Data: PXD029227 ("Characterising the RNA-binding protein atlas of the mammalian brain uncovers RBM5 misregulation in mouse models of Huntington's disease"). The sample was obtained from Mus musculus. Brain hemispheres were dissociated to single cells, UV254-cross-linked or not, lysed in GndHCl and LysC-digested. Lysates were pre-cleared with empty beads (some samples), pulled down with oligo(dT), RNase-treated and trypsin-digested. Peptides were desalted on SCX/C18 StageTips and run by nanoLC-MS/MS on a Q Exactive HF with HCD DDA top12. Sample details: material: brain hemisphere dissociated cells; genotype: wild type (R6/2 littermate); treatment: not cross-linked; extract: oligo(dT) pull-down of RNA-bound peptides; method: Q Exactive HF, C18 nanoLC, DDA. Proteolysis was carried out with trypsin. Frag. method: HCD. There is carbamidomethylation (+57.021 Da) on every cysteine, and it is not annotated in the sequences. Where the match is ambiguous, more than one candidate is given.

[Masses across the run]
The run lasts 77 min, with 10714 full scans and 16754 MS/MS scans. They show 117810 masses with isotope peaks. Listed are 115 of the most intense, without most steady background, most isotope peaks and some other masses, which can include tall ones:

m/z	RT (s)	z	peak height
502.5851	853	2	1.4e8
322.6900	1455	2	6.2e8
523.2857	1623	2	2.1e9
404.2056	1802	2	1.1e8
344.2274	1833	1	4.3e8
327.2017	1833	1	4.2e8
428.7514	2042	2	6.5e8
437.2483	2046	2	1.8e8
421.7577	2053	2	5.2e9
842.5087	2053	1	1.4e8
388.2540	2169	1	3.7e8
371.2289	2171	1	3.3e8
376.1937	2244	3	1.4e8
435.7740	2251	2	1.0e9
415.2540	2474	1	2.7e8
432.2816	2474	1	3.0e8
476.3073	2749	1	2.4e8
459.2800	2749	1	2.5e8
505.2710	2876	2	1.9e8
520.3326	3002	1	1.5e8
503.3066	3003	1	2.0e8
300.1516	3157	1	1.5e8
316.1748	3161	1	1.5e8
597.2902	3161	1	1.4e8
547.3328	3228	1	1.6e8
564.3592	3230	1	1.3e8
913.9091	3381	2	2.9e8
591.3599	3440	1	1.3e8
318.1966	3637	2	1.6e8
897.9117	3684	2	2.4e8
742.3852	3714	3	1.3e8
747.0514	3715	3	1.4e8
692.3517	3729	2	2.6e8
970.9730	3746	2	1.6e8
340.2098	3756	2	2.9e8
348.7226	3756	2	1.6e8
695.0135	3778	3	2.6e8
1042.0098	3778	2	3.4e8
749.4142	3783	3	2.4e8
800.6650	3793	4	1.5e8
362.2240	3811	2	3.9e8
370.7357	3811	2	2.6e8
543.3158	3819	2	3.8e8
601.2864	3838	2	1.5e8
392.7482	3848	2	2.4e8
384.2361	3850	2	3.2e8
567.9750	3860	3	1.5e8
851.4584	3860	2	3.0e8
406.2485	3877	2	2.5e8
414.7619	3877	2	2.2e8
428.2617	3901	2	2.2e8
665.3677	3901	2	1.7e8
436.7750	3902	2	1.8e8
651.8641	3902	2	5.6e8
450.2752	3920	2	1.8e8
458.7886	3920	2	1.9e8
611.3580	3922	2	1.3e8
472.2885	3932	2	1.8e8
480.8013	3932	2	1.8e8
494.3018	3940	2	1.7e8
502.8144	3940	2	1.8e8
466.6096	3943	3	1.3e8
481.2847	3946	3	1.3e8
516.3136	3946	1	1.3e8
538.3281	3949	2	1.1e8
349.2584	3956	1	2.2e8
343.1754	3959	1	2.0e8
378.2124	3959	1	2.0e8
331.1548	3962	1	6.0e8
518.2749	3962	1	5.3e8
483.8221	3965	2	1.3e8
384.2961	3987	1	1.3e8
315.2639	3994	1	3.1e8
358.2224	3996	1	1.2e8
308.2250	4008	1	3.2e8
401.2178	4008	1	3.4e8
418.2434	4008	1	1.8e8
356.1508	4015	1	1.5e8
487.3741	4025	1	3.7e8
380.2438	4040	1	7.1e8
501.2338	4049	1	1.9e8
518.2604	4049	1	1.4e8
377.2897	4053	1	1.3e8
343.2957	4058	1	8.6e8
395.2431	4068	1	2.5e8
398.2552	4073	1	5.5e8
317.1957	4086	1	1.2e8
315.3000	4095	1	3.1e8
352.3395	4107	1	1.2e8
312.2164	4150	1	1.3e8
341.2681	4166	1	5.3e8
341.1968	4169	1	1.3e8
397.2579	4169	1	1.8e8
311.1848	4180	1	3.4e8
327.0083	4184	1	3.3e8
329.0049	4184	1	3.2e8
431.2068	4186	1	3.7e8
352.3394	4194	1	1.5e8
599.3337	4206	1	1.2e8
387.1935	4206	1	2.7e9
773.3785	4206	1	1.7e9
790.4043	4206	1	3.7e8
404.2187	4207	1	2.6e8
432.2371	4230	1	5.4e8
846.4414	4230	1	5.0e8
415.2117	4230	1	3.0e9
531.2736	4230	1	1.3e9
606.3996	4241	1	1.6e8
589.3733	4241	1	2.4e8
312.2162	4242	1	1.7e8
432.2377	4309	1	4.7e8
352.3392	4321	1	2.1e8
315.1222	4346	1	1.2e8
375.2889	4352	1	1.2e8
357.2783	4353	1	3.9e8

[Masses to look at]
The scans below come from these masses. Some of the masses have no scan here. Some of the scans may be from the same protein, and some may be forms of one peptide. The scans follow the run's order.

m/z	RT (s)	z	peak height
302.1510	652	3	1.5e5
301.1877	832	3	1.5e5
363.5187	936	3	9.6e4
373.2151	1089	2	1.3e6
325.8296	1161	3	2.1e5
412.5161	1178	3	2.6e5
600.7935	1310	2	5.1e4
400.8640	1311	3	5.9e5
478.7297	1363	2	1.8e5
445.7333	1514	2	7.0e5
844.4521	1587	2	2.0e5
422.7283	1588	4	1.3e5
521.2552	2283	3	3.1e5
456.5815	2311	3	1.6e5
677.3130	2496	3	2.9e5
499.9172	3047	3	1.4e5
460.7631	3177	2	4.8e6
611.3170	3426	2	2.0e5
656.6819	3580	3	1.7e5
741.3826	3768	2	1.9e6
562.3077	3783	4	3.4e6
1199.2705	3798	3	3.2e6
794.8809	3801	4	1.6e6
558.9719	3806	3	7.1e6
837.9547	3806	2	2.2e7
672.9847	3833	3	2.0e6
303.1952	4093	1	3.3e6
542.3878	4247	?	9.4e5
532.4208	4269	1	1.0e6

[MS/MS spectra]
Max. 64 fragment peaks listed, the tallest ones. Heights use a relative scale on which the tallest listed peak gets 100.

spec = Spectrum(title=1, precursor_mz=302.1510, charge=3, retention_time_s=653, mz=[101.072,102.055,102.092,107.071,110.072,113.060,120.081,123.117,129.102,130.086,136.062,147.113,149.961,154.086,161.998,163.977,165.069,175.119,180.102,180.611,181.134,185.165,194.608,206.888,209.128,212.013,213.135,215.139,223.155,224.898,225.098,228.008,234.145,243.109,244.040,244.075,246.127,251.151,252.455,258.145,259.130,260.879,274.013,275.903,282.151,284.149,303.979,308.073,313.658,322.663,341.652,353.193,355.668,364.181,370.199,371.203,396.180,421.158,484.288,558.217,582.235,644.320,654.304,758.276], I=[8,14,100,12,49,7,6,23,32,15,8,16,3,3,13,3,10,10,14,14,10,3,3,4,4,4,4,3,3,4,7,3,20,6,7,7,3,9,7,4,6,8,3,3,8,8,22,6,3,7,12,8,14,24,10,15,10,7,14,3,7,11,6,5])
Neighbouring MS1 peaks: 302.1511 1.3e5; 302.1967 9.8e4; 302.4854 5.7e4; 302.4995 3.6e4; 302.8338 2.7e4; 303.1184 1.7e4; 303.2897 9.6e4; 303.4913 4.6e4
Leading candidate: IM(+15.99)CLHSK, 0.99
Fragment assignments:
  147.113 y1
  234.145 y2
  371.203 y3
  484.288 y4
  644.320 y5
  322.663 y5^2+
  396.180 y6^2+
  421.158 b3
  129.102 y1-18
  130.086 y1-17
  353.193 y3-18
  313.658 y5-18^2+
  364.181 y6-64^2+
  558.217 int M(+15.99)CLH
  110.072 immonium H

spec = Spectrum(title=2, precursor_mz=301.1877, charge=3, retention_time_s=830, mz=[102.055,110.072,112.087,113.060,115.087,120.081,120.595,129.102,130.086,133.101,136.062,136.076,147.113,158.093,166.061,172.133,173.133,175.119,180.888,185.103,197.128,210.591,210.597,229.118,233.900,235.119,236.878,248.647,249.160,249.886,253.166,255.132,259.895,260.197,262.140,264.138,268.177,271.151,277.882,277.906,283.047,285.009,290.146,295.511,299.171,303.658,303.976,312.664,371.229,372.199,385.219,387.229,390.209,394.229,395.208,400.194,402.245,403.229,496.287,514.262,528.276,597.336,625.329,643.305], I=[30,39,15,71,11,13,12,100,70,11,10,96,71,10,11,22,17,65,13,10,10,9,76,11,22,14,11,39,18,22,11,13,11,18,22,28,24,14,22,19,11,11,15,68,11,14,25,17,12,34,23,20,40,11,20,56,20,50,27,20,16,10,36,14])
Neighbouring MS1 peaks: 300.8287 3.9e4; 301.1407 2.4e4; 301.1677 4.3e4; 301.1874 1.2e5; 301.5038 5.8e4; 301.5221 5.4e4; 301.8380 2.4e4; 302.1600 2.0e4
Leading candidate: KRLDELK, 0.90
Fragment assignments:
  147.113 y1
  260.197 y2
  387.229 y6^2+
  129.102 y1-18
  130.086 y1-17
  371.229 y3-18
  268.177 b2-17
  496.287 b4-17
  248.647 b4-17^2+
  625.329 b5-17
  295.511 precursor-17^3+
  385.219 int RLD
  514.262 int RLDE
  102.055 immonium E
  112.087 immonium R-17

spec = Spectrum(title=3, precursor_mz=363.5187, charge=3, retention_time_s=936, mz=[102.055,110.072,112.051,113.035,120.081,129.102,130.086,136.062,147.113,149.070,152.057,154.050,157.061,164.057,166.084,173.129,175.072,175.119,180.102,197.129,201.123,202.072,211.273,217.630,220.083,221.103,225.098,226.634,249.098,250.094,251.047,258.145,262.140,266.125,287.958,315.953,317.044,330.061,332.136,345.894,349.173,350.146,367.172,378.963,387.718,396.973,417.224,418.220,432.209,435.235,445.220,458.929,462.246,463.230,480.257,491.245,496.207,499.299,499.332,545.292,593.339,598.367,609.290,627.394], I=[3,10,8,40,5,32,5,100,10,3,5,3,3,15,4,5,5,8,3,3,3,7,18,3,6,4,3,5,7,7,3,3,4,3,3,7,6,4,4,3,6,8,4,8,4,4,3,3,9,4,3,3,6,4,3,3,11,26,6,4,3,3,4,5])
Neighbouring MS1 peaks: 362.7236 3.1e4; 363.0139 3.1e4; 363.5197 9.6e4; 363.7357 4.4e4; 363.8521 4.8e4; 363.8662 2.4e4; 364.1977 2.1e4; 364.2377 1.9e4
Leading candidate: QHTILM(+15.99)SDK, 0.99
Fragment assignments:
  147.113 y1
  262.140 y2
  349.173 y3
  496.207 y4
  609.290 y5
  266.125 b2
  367.172 b3
  480.257 b4
  593.339 b5
  129.102 y1-18
  130.086 y1-17
  166.084 y3-18^2+
  432.209 y4-64
  545.292 y5-64
  249.098 b2-17
  350.146 b3-17
  462.246 b4-18
  463.230 b4-17
  110.072 immonium H

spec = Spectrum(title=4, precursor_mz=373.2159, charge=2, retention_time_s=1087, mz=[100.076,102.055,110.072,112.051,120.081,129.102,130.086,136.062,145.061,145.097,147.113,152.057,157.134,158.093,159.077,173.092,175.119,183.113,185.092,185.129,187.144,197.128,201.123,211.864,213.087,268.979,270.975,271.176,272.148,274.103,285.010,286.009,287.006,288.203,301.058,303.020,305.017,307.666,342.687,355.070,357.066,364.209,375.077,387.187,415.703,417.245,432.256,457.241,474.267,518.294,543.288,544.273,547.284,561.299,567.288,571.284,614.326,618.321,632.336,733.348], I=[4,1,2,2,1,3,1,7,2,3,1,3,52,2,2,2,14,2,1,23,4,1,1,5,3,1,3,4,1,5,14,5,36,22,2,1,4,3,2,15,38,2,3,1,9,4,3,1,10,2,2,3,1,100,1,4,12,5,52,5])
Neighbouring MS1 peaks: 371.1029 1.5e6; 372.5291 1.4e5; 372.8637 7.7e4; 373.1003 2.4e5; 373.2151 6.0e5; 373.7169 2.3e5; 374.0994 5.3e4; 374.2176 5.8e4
Leading candidate: LASGELR, 0.99
Fragment assignments:
  175.119 y1
  288.203 y2
  417.245 y3
  474.267 y4
  561.299 y5
  632.336 y6
  185.129 b2
  158.093 y1-17
  271.176 y2-17
  457.241 y4-17
  543.288 y5-18
  544.273 y5-17
  272.148 y5-18^2+
  614.326 y6-18
  307.666 y6-18^2+
  157.134 a2
  364.209 precursor-18^2+
  145.061 int SG
  159.077 int AS
  274.103 int SGE
  387.187 int SGEL
  102.055 immonium E

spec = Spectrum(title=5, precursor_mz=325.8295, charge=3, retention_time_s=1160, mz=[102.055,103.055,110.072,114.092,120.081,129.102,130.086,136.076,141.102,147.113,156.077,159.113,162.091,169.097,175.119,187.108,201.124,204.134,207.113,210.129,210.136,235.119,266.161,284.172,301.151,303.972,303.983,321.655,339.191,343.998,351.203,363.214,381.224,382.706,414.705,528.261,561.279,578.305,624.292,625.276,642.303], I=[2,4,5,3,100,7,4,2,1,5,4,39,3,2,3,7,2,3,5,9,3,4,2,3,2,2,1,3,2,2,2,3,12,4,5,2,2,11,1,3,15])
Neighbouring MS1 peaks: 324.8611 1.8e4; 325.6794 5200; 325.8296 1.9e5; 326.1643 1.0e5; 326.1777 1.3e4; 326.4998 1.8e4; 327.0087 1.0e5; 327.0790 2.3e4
Leading candidate: FSVNM(+15.99)PHK, 0.99
Fragment assignments:
  147.113 y1
  284.172 y2
  381.224 y3
  528.261 y4
  642.303 y5
  321.655 y5^2+
  414.705 y7^2+
  129.102 y1-18
  130.086 y1-17
  266.161 y2-18
  363.214 y3-18
  578.305 y5-64
  625.276 y5-17
  382.706 y7-64^2+
  207.113 a2
  159.113 int SV-28
  169.097 int SV-18
  187.108 int SV
  235.119 int PH
  301.151 int SVN
  110.072 immonium H
  120.081 immonium F

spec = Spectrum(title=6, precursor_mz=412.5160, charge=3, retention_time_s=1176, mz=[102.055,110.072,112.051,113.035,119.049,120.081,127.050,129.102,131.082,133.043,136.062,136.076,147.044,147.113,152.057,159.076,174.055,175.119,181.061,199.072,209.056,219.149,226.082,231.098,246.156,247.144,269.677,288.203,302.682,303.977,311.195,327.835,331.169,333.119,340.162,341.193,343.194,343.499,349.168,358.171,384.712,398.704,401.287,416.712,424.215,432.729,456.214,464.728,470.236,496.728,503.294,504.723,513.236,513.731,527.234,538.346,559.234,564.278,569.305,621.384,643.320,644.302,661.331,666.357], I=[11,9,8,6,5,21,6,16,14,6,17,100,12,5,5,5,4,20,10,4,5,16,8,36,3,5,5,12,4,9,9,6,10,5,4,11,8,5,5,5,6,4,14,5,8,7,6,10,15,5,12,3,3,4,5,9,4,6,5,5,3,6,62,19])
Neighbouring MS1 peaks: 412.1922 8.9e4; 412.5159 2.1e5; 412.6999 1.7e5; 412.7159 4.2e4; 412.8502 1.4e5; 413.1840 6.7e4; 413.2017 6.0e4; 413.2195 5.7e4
Leading candidate: ENCM(+15.99)M(+15.99)HLLR, 0.99
Fragment assignments:
  175.119 y1
  288.203 y2
  401.287 y3
  538.346 y4
  269.677 y4^2+
  343.194 y5^2+
  416.712 y6^2+
  496.728 y7^2+
  621.384 y5-64
  311.195 y5-64^2+
  384.712 y6-64^2+
  464.728 y7-64^2+
  226.082 b2-18
  102.055 a1
  110.072 immonium H
  133.043 immonium C(cam)

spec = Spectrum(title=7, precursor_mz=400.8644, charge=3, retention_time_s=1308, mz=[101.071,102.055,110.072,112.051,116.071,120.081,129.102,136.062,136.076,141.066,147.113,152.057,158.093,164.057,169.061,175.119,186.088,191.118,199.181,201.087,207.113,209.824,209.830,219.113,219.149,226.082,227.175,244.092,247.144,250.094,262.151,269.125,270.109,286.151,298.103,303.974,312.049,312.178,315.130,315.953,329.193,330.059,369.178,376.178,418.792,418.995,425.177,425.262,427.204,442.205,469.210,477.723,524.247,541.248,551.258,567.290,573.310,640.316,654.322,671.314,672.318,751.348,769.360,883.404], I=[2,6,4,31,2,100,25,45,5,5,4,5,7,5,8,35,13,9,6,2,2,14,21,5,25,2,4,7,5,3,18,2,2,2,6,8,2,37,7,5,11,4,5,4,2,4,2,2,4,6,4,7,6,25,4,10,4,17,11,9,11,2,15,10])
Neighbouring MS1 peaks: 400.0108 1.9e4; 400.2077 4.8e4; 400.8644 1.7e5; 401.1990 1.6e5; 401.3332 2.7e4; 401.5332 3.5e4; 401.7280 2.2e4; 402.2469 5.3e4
Leading candidate: VFANEVNDHR, 0.99
Fragment assignments:
  175.119 y1
  312.178 y2
  427.204 y3
  541.248 y4
  640.316 y5
  769.360 y6
  883.404 y7
  442.205 y7^2+
  477.723 y8^2+
  551.258 y9^2+
  247.144 b2
  158.093 y1-17
  751.348 y6-18
  376.178 y6-18^2+
  469.210 y8-17^2+
  219.149 a2
  186.088 int AN
  191.118 int FA-28
  219.113 int FA
  226.082 int NE-18
  244.092 int NE
  315.130 int ANE
  102.055 immonium E
  110.072 immonium H
  120.081 immonium F

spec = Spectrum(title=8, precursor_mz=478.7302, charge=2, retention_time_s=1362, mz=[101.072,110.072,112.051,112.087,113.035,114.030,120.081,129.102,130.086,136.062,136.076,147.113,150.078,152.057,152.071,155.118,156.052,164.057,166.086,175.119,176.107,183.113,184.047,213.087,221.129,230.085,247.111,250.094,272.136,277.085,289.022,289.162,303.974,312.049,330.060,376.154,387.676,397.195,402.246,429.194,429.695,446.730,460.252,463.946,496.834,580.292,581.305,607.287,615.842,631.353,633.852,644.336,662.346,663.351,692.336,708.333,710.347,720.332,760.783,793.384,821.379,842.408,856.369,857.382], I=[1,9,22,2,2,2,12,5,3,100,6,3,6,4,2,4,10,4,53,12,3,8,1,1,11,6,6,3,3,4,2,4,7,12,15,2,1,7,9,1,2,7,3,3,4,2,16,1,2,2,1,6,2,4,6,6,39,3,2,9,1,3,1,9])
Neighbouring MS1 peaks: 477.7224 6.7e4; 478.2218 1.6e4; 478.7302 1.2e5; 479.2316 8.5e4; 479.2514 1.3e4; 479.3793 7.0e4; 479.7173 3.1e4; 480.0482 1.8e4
Leading candidate: TFTM(+15.99)EGVR, 0.90
Fragment assignments:
  175.119 y1
  460.252 y4
  607.287 y5
  708.333 y6
  644.336 y6-64
  221.129 a2
  446.730 precursor-64^2+
  112.087 immonium R-17
  120.081 immonium F

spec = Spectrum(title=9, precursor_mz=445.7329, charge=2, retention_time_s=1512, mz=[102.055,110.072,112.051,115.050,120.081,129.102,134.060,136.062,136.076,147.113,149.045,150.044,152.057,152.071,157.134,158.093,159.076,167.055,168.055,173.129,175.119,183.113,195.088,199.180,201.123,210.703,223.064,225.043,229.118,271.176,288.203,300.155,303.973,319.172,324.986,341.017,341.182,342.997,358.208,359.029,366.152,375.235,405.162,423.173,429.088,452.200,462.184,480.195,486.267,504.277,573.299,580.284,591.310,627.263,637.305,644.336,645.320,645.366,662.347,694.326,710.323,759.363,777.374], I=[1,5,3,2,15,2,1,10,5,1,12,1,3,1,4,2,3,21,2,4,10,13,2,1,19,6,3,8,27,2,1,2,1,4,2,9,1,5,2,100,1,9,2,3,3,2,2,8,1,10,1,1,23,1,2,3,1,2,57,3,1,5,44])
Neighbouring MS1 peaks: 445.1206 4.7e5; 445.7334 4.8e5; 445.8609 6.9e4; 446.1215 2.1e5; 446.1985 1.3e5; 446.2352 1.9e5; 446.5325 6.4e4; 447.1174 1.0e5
Leading candidate: LDASESLR, 0.99
Fragment assignments:
  175.119 y1
  288.203 y2
  375.235 y3
  504.277 y4
  591.310 y5
  662.347 y6
  777.374 y7
  229.118 b2
  300.155 b3
  158.093 y1-17
  271.176 y2-17
  358.208 y3-17
  486.267 y4-18
  573.299 y5-18
  644.336 y6-18
  645.320 y6-17
  759.363 y7-18
  201.123 a2
  159.076 int AS
  102.055 immonium E

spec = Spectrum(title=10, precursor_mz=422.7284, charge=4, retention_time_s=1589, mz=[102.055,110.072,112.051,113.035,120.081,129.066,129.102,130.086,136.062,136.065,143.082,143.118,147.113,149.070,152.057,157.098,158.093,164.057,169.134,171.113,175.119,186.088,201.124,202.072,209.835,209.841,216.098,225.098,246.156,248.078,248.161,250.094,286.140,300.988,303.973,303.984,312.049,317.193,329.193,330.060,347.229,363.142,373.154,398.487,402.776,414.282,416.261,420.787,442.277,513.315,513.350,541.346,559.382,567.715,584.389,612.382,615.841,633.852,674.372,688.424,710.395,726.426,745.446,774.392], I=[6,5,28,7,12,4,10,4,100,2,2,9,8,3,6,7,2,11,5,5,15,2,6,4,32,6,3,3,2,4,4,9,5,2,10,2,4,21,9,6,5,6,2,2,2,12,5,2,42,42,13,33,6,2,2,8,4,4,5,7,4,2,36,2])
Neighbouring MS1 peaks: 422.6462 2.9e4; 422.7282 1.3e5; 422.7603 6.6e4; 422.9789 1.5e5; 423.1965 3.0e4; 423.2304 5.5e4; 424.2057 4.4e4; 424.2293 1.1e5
Leading candidate: RTALVANTSNM(+15.99)PVAAR, 0.99
Fragment assignments:
  175.119 y1
  246.156 y2
  317.193 y3
  416.261 y4
  513.315 y5
  774.392 y7
  329.193 b3
  442.277 b4
  541.346 b5
  612.382 b6
  726.426 b7
  158.093 y1-17
  710.395 y7-64
  414.282 a4
  513.350 a5
  584.389 a6

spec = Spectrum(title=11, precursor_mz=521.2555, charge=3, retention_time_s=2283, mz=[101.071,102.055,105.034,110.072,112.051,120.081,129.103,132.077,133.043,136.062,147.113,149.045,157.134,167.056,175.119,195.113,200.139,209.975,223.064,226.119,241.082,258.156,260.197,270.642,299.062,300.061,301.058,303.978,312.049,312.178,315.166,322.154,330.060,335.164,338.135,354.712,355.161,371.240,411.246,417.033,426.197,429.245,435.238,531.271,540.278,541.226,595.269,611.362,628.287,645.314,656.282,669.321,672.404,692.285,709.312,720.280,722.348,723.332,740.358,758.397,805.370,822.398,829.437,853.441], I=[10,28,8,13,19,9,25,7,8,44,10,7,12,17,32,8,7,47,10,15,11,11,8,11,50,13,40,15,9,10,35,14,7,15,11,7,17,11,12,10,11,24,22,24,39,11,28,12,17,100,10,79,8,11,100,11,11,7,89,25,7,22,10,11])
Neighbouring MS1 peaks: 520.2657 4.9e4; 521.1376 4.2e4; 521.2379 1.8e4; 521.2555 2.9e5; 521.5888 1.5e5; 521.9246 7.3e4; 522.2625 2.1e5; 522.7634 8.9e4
Leading candidate: KADPQEAINCLM(+15.99)R, 0.99
Fragment assignments:
  175.119 y1
  322.154 y2
  435.238 y3
  595.269 y4
  709.312 y5
  355.161 y5^2+
  822.398 y6
  200.139 b2
  315.166 b3
  540.278 b5
  270.642 b5^2+
  669.321 b6
  335.164 b6^2+
  740.358 b7
  853.441 b8
  258.156 y2-64
  371.240 y3-64
  531.271 y4-64
  645.314 y5-64
  692.285 y5-17
  758.397 y6-64
  805.370 y6-17
  829.437 y7-64
  722.348 b7-18
  723.332 b7-17
  226.119 int PQ
  426.197 int PQEA
  101.071 immonium Q
  102.055 immonium E
  133.043 immonium C(cam)

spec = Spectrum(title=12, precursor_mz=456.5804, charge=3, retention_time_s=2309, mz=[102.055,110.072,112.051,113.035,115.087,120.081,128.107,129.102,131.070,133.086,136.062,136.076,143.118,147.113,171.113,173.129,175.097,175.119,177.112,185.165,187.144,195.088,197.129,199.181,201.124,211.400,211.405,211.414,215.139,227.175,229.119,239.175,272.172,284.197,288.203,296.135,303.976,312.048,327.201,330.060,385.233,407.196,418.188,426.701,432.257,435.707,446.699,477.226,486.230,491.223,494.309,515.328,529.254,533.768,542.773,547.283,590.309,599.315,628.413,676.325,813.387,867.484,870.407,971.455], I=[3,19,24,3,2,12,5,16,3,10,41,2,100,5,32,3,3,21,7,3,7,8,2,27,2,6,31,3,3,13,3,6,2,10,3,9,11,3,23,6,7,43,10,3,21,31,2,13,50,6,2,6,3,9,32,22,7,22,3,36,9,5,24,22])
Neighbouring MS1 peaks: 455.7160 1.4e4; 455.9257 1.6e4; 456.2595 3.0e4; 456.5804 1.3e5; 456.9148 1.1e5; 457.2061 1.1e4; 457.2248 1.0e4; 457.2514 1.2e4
Leading candidate: GLLLTGHEDGTVR, 0.99
Fragment assignments:
  175.119 y1
  432.257 y4
  547.283 y5
  676.325 y6
  813.387 y7
  407.196 y7^2+
  870.407 y8
  435.707 y8^2+
  971.455 y9
  486.230 y9^2+
  542.773 y10^2+
  599.315 y11^2+
  171.113 b2
  284.197 b3
  426.701 y8-18^2+
  477.226 y9-18^2+
  533.768 y10-18^2+
  590.309 y11-18^2+
  143.118 a2
  173.129 int TV-28
  187.144 int LT-28
  195.088 int GH
  197.129 int LT-18
  199.181 int LL-28
  201.124 int TV
  215.139 int LT
  227.175 int LL
  296.135 int TGH
  102.055 immonium E
  110.072 immonium H

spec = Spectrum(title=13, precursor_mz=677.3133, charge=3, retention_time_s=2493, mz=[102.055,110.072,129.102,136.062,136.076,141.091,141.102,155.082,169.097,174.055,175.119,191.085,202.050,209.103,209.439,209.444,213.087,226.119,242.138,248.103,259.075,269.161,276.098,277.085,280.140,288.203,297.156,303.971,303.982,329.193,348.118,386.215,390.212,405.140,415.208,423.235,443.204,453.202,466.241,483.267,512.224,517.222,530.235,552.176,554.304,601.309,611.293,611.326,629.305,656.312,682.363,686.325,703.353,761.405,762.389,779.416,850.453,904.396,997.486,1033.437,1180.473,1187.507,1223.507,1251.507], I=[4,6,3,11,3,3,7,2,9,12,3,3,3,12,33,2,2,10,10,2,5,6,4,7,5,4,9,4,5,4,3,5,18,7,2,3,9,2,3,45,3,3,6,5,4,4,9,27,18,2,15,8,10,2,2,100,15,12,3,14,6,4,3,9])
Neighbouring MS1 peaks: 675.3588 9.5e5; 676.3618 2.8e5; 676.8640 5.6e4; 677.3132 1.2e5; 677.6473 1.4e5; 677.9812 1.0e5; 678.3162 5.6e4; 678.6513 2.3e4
Leading candidate: HAAYSVGW(+31.99)EM(+15.99)APAGAPGPGR, 0.90
Fragment assignments:
  175.119 y1
  329.193 y3
  386.215 y4
  483.267 y5
  242.138 y5^2+
  554.304 y6
  611.326 y7
  682.363 y8
  779.416 y9
  390.212 y9^2+
  850.453 y10
  997.486 y11
  209.103 b2
  280.140 b3
  443.204 b4
  530.235 b5
  629.305 b6
  686.325 b7
  904.396 b8
  1033.437 b9
  517.222 b9^2+
  1180.473 b10
  1251.507 b11
  466.241 y5-17
  762.389 y9-17
  512.224 b5-18
  611.293 b6-18
  1187.507 b11-64
  415.208 a4
  601.309 a6
  1223.507 a11
  141.102 int AP-28
  155.082 int PG
  169.097 int AP
  226.119 int PAG
  248.103 int GW(+31.99)-28
  259.075 int EM(+15.99)-18
  276.098 int GW(+31.99)
  277.085 int EM(+15.99)
  297.156 int APAG
  348.118 int W(+31.99)E
  405.140 int GW(+31.99)E
  552.176 int GW(+31.99)EM(+15.99)
  102.055 immonium E
  110.072 immonium H
  136.076 immonium Y

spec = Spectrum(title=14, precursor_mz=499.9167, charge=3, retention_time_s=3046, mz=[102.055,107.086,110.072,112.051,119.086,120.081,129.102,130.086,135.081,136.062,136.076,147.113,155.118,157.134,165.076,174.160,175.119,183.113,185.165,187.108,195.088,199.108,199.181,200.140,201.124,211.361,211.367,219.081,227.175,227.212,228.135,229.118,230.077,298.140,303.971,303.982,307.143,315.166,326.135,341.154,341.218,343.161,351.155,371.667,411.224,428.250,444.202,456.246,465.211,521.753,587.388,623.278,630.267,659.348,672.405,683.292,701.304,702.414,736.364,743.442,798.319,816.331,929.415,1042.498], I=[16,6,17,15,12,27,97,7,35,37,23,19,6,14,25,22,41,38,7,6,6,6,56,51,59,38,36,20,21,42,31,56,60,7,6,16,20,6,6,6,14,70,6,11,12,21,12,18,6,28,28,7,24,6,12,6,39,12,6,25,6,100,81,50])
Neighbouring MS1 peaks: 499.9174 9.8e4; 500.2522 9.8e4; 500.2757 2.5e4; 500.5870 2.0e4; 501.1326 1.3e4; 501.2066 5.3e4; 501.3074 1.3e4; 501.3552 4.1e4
Leading candidate: LDNILLDAEGHCK, 0.99
Fragment assignments:
  147.113 y1
  307.143 y2
  444.202 y3
  630.267 y5
  701.304 y6
  351.155 y6^2+
  816.331 y7
  929.415 y8
  465.211 y8^2+
  1042.498 y9
  521.753 y9^2+
  229.118 b2
  343.161 b3
  456.246 b4
  129.102 y1-18
  130.086 y1-17
  683.292 y6-18
  798.319 y7-18
  326.135 b3-17
  201.124 a2
  315.166 a3
  428.250 a4
  341.218 int NIL
  102.055 immonium E
  110.072 immonium H

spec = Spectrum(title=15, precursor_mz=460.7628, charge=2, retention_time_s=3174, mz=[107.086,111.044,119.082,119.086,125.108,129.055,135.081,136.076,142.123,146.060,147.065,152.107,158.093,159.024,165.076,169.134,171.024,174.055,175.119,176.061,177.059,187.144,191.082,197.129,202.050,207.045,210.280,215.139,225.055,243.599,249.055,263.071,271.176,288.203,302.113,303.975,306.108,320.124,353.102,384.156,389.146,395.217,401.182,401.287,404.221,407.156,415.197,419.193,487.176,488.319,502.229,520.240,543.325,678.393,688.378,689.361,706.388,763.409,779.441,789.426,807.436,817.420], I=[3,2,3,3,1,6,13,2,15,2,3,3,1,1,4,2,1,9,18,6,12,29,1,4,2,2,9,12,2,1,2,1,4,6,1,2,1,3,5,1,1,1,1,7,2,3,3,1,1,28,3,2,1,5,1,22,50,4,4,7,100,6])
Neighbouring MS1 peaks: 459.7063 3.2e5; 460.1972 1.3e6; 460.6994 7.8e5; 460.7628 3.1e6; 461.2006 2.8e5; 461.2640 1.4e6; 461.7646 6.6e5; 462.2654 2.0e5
Leading candidate: ITW(+31.99)SIIR, 0.90
Fragment assignments:
  175.119 y1
  288.203 y2
  401.287 y3
  488.319 y4
  706.388 y5
  807.436 y6
  404.221 y6^2+
  215.139 b2
  520.240 b4
  158.093 y1-17
  271.176 y2-17
  688.378 y5-18
  689.361 y5-17
  789.426 y6-18
  395.217 y6-18^2+
  197.129 b2-18
  415.197 b3-18
  502.229 b4-18
  187.144 a2
  302.113 int TW(+31.99)-18
  306.108 int W(+31.99)S
  320.124 int TW(+31.99)
  389.146 int TW(+31.99)S-18
  401.182 int W(+31.99)SI-18
  407.156 int TW(+31.99)S
  419.193 int W(+31.99)SI

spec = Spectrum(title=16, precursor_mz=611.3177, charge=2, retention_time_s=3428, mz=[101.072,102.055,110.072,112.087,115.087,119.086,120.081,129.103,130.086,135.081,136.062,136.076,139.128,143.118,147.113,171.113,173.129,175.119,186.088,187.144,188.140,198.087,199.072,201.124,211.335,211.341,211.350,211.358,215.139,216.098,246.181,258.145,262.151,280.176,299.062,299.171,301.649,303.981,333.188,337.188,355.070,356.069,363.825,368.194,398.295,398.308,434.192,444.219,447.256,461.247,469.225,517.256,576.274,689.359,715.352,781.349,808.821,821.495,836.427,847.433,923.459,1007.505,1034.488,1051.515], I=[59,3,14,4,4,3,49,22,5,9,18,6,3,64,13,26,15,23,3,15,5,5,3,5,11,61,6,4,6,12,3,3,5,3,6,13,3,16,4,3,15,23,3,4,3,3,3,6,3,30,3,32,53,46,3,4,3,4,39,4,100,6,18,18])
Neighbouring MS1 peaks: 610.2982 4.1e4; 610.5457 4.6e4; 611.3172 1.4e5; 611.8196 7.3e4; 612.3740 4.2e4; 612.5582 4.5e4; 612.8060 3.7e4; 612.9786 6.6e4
Leading candidate: GLQSFLDQASR, 0.99
Fragment assignments:
  175.119 y1
  262.151 y2
  333.188 y3
  461.247 y4
  576.274 y5
  689.359 y6
  836.427 y7
  923.459 y8
  1051.515 y9
  171.113 b2
  299.171 b3
  444.219 y4-17
  1034.488 y9-17
  517.256 y9-18^2+
  368.194 b4-18
  143.118 a2
  198.087 int QS-18
  216.098 int QS
  101.072 immonium Q
  112.087 immonium R-17
  120.081 immonium F

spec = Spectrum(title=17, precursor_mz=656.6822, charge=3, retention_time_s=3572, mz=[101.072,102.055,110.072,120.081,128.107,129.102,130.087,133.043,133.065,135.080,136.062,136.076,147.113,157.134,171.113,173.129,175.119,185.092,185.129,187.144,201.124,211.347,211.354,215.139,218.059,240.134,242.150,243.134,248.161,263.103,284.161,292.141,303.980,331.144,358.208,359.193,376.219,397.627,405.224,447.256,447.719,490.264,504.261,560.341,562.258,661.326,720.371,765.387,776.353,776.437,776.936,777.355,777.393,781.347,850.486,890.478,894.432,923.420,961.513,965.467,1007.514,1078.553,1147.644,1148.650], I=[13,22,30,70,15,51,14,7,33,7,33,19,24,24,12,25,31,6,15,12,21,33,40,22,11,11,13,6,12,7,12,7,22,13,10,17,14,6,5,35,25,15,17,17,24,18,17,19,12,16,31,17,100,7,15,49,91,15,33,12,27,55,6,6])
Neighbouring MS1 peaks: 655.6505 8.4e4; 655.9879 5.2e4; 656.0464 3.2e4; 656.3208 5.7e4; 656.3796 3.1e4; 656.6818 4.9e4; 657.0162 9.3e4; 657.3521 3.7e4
Leading candidate: LTVHEGQELALGCLAQTK, 0.99
Fragment assignments:
  147.113 y1
  248.161 y2
  376.219 y3
  447.256 y4
  560.341 y5
  720.371 y6
  777.393 y7
  890.478 y8
  961.513 y9
  215.139 b2
  765.387 b7
  894.432 b8
  447.719 b8^2+
  1007.514 b9
  504.261 b9^2+
  1078.553 b10
  129.102 y1-18
  130.087 y1-17
  358.208 y3-18
  359.193 y3-17
  187.144 a2
  157.134 int LA-28
  171.113 int LG
  173.129 int TV-28
  185.129 int LA
  201.124 int TV
  218.059 int GC
  242.150 int ALG
  243.134 int EL
  331.144 int LGC
  101.072 immonium Q
  102.055 immonium E
  110.072 immonium H
  133.043 immonium C(cam)
Probable co-eluting peptide: GTGGVDTAAVGGVFDVSNADR (3+, m/z 655.65): y1 175.119, y5 562.258, y6 661.326, y7 776.353, y8 923.420

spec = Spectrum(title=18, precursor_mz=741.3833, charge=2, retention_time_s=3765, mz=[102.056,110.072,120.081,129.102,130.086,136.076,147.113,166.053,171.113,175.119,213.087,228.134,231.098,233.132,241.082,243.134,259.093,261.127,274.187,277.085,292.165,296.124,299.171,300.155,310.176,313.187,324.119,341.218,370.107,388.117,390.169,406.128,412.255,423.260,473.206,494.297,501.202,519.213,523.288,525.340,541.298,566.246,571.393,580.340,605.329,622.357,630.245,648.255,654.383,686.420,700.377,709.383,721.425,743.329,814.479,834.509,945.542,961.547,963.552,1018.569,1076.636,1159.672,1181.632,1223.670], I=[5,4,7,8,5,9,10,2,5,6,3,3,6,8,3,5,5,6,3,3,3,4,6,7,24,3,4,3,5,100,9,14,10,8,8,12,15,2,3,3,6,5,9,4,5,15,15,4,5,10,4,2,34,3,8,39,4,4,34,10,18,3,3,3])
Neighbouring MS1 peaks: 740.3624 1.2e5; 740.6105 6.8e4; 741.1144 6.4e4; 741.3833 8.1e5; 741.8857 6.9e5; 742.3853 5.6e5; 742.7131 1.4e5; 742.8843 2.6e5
Leading candidate: EEM(+15.99)LEIVQAIYK, 0.99
Fragment assignments:
  147.113 y1
  310.176 y2
  423.260 y3
  494.297 y4
  622.357 y5
  721.425 y6
  834.509 y7
  963.552 y8
  1076.636 y9
  1223.670 y10
  259.093 b2
  406.128 b3
  519.213 b4
  648.255 b5
  129.102 y1-18
  130.086 y1-17
  292.165 y2-18
  605.329 y5-17
  945.542 y8-18
  1159.672 y10-64
  241.082 b2-18
  388.117 b3-18
  501.202 b4-18
  630.245 b5-18
  743.329 b6-18
  102.056 a1
  231.098 a2
  709.383 precursor-64^2+
  228.134 int VQ
  233.132 int M(+15.99)L-28
  243.134 int LE
  261.127 int M(+15.99)L
  277.085 int EM(+15.99)
  299.171 int VQA
  313.187 int QAI
  341.218 int IVQ
  390.169 int EM(+15.99)L
  412.255 int IVQA
  136.076 immonium Y

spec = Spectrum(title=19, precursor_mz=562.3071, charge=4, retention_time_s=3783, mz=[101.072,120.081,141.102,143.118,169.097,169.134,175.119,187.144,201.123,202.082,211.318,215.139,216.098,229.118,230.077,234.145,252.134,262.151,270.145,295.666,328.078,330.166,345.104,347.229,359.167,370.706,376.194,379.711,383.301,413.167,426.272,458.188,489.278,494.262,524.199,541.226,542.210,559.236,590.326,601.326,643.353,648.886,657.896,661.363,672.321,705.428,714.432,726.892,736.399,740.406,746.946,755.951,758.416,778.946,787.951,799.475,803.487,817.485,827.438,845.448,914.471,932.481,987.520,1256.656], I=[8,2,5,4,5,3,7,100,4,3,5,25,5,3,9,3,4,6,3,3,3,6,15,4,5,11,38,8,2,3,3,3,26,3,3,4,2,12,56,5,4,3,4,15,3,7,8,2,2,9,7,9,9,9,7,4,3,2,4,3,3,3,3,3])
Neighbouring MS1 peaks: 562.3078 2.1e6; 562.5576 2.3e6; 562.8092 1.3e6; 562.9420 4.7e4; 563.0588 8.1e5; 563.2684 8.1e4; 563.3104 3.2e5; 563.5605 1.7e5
Leading candidate: unidentified

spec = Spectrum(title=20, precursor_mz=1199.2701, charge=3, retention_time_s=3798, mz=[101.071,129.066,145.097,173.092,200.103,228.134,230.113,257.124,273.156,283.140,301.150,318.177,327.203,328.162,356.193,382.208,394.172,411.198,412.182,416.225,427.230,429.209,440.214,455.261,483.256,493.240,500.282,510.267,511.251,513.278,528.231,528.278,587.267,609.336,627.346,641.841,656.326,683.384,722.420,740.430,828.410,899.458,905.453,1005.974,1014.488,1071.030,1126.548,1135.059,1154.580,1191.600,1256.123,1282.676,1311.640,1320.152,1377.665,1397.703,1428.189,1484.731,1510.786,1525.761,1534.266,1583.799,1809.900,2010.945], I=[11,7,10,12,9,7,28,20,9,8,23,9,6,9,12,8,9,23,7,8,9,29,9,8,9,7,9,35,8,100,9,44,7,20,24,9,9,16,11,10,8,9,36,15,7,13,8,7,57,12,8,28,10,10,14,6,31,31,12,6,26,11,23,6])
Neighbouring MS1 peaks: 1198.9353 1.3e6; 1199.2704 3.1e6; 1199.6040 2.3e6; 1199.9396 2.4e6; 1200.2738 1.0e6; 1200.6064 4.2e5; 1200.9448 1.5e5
Leading candidate: TPAASSKLQEANAQLAEQTCPHDLEM(+15.99)TPVQRR as its M+2 isotope, 0.30 / TPAASSKLQEANAQLAEQTCP(+15.99)HDLEMTPVQRR as its M+2 isotope, 0.20 / QVAQTLQADVLWQMGYTGANVRVAVFDTGLSEK, 0.10 / something unlisted, 0.40
Fragment assignments for the leading candidate:
  1583.799 y27^2+
  1397.703 b14
  1510.786 b15
  101.071 immonium Q

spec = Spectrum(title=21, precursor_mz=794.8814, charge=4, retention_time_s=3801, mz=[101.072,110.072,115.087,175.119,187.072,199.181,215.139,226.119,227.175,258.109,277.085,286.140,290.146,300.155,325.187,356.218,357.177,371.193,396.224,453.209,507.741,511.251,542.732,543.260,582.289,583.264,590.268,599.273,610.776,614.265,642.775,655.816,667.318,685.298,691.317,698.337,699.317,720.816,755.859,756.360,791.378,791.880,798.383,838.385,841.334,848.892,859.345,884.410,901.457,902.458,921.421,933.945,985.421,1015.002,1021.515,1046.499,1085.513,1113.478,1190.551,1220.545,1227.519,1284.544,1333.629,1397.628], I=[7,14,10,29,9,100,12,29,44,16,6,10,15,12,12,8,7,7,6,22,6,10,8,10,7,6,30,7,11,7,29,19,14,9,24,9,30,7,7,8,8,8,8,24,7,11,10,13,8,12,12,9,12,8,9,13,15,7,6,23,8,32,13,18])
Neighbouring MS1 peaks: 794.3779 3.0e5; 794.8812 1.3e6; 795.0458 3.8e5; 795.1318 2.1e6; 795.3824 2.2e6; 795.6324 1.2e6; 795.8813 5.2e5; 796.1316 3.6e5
Leading candidate: LLEMNLM(+31.99)HAPQVADAILGNQM(+15.99)FTHYDR, 0.45 / LLEM(+31.99)NLMHAPQVADAILGNQM(+15.99)FTHYDR, 0.40 / something unlisted, 0.15
The fragments leave the site open.
Fragment assignments for the leading candidate:
  175.119 y1
  290.146 y2
  453.209 y3
  590.268 y4
  691.317 y5
  838.385 y6
  985.421 y7
  1113.478 y8
  1227.519 y9
  614.265 y9^2+
  1284.544 y10
  642.775 y10^2+
  1397.628 y11
  699.317 y11^2+
  755.859 y12^2+
  791.378 y13^2+
  848.892 y14^2+
  884.410 y15^2+
  933.945 y16^2+
  1046.499 y18^2+
  227.175 b2
  356.218 b3
  507.741 b8^2+
  1085.513 b9
  543.260 b9^2+
  655.816 b11^2+
  798.383 b14^2+
  921.421 y7-64
  1220.545 y10-64
  610.776 y10-64^2+
  1333.629 y11-64
  667.318 y11-64^2+
  199.181 a2
  187.072 int AD
  226.119 int PQ
  258.109 int ADA
  286.140 int VAD
  300.155 int DAI
  325.187 int PQV
  357.177 int VADA
  371.193 int ADAI
  396.224 int APQV
  511.251 int PQVAD
  582.289 int PQVADA
  101.072 immonium Q
  110.072 immonium H
  756.360 y12^2+ isotope
  791.880 y13^2+ isotope

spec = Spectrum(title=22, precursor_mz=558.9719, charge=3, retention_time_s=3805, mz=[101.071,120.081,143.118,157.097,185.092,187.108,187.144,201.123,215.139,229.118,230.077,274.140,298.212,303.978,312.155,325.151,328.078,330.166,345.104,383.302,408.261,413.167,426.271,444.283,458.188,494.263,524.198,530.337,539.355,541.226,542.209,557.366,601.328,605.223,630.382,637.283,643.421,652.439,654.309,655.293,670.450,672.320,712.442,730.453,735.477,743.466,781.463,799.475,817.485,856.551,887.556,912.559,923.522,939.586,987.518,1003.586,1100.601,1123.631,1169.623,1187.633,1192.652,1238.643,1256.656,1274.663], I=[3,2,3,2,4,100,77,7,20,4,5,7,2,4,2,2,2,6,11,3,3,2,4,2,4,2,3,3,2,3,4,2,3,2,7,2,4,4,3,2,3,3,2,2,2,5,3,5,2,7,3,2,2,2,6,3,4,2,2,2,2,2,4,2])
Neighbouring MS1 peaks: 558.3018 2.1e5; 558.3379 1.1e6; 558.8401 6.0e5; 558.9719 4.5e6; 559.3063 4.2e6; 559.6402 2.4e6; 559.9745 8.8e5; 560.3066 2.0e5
Leading candidate: TLDNDIM(+15.99)LIKLSSPV, 0.90
Fragment assignments:
  630.382 y6
  743.466 y7
  856.551 y8
  1003.586 y9
  215.139 b2
  330.166 b3
  672.320 b6
  939.586 y9-64
  312.155 b3-18
  541.226 b5-18
  542.209 b5-17
  654.309 b6-18
  655.293 b6-17
  187.144 a2
  345.104 int DND
  458.188 int LDND

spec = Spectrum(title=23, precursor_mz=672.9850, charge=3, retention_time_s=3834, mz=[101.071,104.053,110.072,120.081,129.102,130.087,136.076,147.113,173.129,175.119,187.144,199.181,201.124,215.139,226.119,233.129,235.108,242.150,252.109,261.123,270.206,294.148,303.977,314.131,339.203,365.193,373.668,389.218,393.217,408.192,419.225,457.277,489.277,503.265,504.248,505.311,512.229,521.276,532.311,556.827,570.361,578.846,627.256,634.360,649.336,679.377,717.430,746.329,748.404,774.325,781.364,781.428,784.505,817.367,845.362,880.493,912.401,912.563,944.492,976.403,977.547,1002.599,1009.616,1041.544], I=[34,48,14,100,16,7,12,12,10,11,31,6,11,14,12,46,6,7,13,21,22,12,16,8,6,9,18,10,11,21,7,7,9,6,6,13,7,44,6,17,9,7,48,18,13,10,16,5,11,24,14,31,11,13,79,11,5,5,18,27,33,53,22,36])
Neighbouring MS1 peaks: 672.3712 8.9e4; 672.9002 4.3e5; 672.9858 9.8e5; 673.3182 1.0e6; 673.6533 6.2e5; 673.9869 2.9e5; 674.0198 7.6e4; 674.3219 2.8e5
Leading candidate: HNIM(+15.99)DFAMPYFIQVM(+15.99)K, 0.99
Fragment assignments:
  147.113 y1
  294.148 y2
  393.217 y3
  521.276 y4
  634.360 y5
  781.428 y6
  944.492 y7
  1041.544 y8
  252.109 b2
  365.193 b3
  512.229 b4
  627.256 b5
  314.131 b5^2+
  774.325 b6
  845.362 b7
  976.403 b8
  129.102 y1-18
  130.087 y1-17
  457.277 y4-64
  503.265 y4-18
  504.248 y4-17
  570.361 y5-64
  717.430 y6-64
  880.493 y7-64
  977.547 y8-64
  781.364 b7-64
  912.401 b8-64
  746.329 a6
  817.367 a7
  233.129 int PY-28
  242.150 int IQ
  261.123 int PY
  389.218 int FIQ
  408.192 int PYF
  649.336 int PYFIQ
  748.404 int PYFIQV
  101.071 immonium Q
  104.053 immonium M
  110.072 immonium H
  120.081 immonium F
  136.076 immonium Y

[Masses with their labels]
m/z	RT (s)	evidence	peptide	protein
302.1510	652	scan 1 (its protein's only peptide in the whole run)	IM(+15.99)CLHSK	Camkk2 (rests on one peptide)
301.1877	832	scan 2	KRLDELK	Atp5me
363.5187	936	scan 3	QHTILM(+15.99)SDK	Macf1
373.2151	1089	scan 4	LASGELR	Igsf8
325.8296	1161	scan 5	FSVNM(+15.99)PHK	Prkce
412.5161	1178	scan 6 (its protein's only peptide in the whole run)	ENCM(+15.99)M(+15.99)HLLR	Abr (rests on one peptide)
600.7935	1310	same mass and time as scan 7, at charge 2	VFANEVNDHR	Macf1
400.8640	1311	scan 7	VFANEVNDHR	Macf1
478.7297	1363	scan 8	TFTM(+15.99)EGVR	Kif3a
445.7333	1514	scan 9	LDASESLR	Cltc
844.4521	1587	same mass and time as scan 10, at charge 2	RTALVANTSNM(+15.99)PVAAR	Atp6v1a
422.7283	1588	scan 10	RTALVANTSNM(+15.99)PVAAR	Atp6v1a
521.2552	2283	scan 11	KADPQEAINCLM(+15.99)R	Napa
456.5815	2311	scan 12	GLLLTGHEDGTVR	Llgl1
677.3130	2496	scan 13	HAAYSVGW(+31.99)EM(+15.99)APAGAPGPGR	Igsf8
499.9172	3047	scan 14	LDNILLDAEGHCK	Prkce
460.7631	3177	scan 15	ITW(+31.99)SIIR	Atp6v1a
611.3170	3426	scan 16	GLQSFLDQASR	Grid1
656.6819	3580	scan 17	LTVHEGQELALGCLAQTK	Igsf8
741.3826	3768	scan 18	EEM(+15.99)LEIVQAIYK	Hpca
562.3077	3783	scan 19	no label	-
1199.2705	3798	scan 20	TPAASSKLQEANAQLAEQTCPHDLEM(+15.99)TPVQRR as its M+2 isotope (only a guess)	Llgl1, if the peptide is right
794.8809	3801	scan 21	LLEMNLM(+31.99)HAPQVADAILGNQM(+15.99)FTHYDR (site uncertain)	Cltc
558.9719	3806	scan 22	TLDNDIM(+15.99)LIKLSSPV	Try10
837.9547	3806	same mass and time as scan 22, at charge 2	TLDNDIM(+15.99)LIKLSSPV	Try10
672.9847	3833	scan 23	HNIM(+15.99)DFAMPYFIQVM(+15.99)K	Cltc
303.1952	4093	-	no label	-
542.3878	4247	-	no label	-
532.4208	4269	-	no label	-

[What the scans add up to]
- Scans 3 and 7: 2 peptides of Microtubule-actin cross-linking factor 1, isoforms 1/2/3/4 (Macf1, Q9QXZ0). These scans cover residues 332-340 and 6443-6452 of its 7354 residues.
- Scans 4, 13 and 17: 3 peptides of Immunoglobulin superfamily member 8 (Igsf8, Q8R366). These scans cover residues 172-189, 236-242 and 336-355 of its 611 residues.
- Scans 5 and 14: 2 peptides of Protein kinase C epsilon type (Prkce, P16054). These scans cover residues 237-244 and 535-547 of its 737 residues.
- Scans 9, 21 and 23: 3 peptides of Clathrin heavy chain 1 (Cltc, Q68FD5). These scans cover residues 584-610, 1589-1604 and 1613-1620 of its 1675 residues.
- Scans 10 and 15: 2 peptides of V-type proton ATPase catalytic subunit A (Atp6v1a, P50516). These scans cover residues 308-323 and 565-571 of its 617 residues.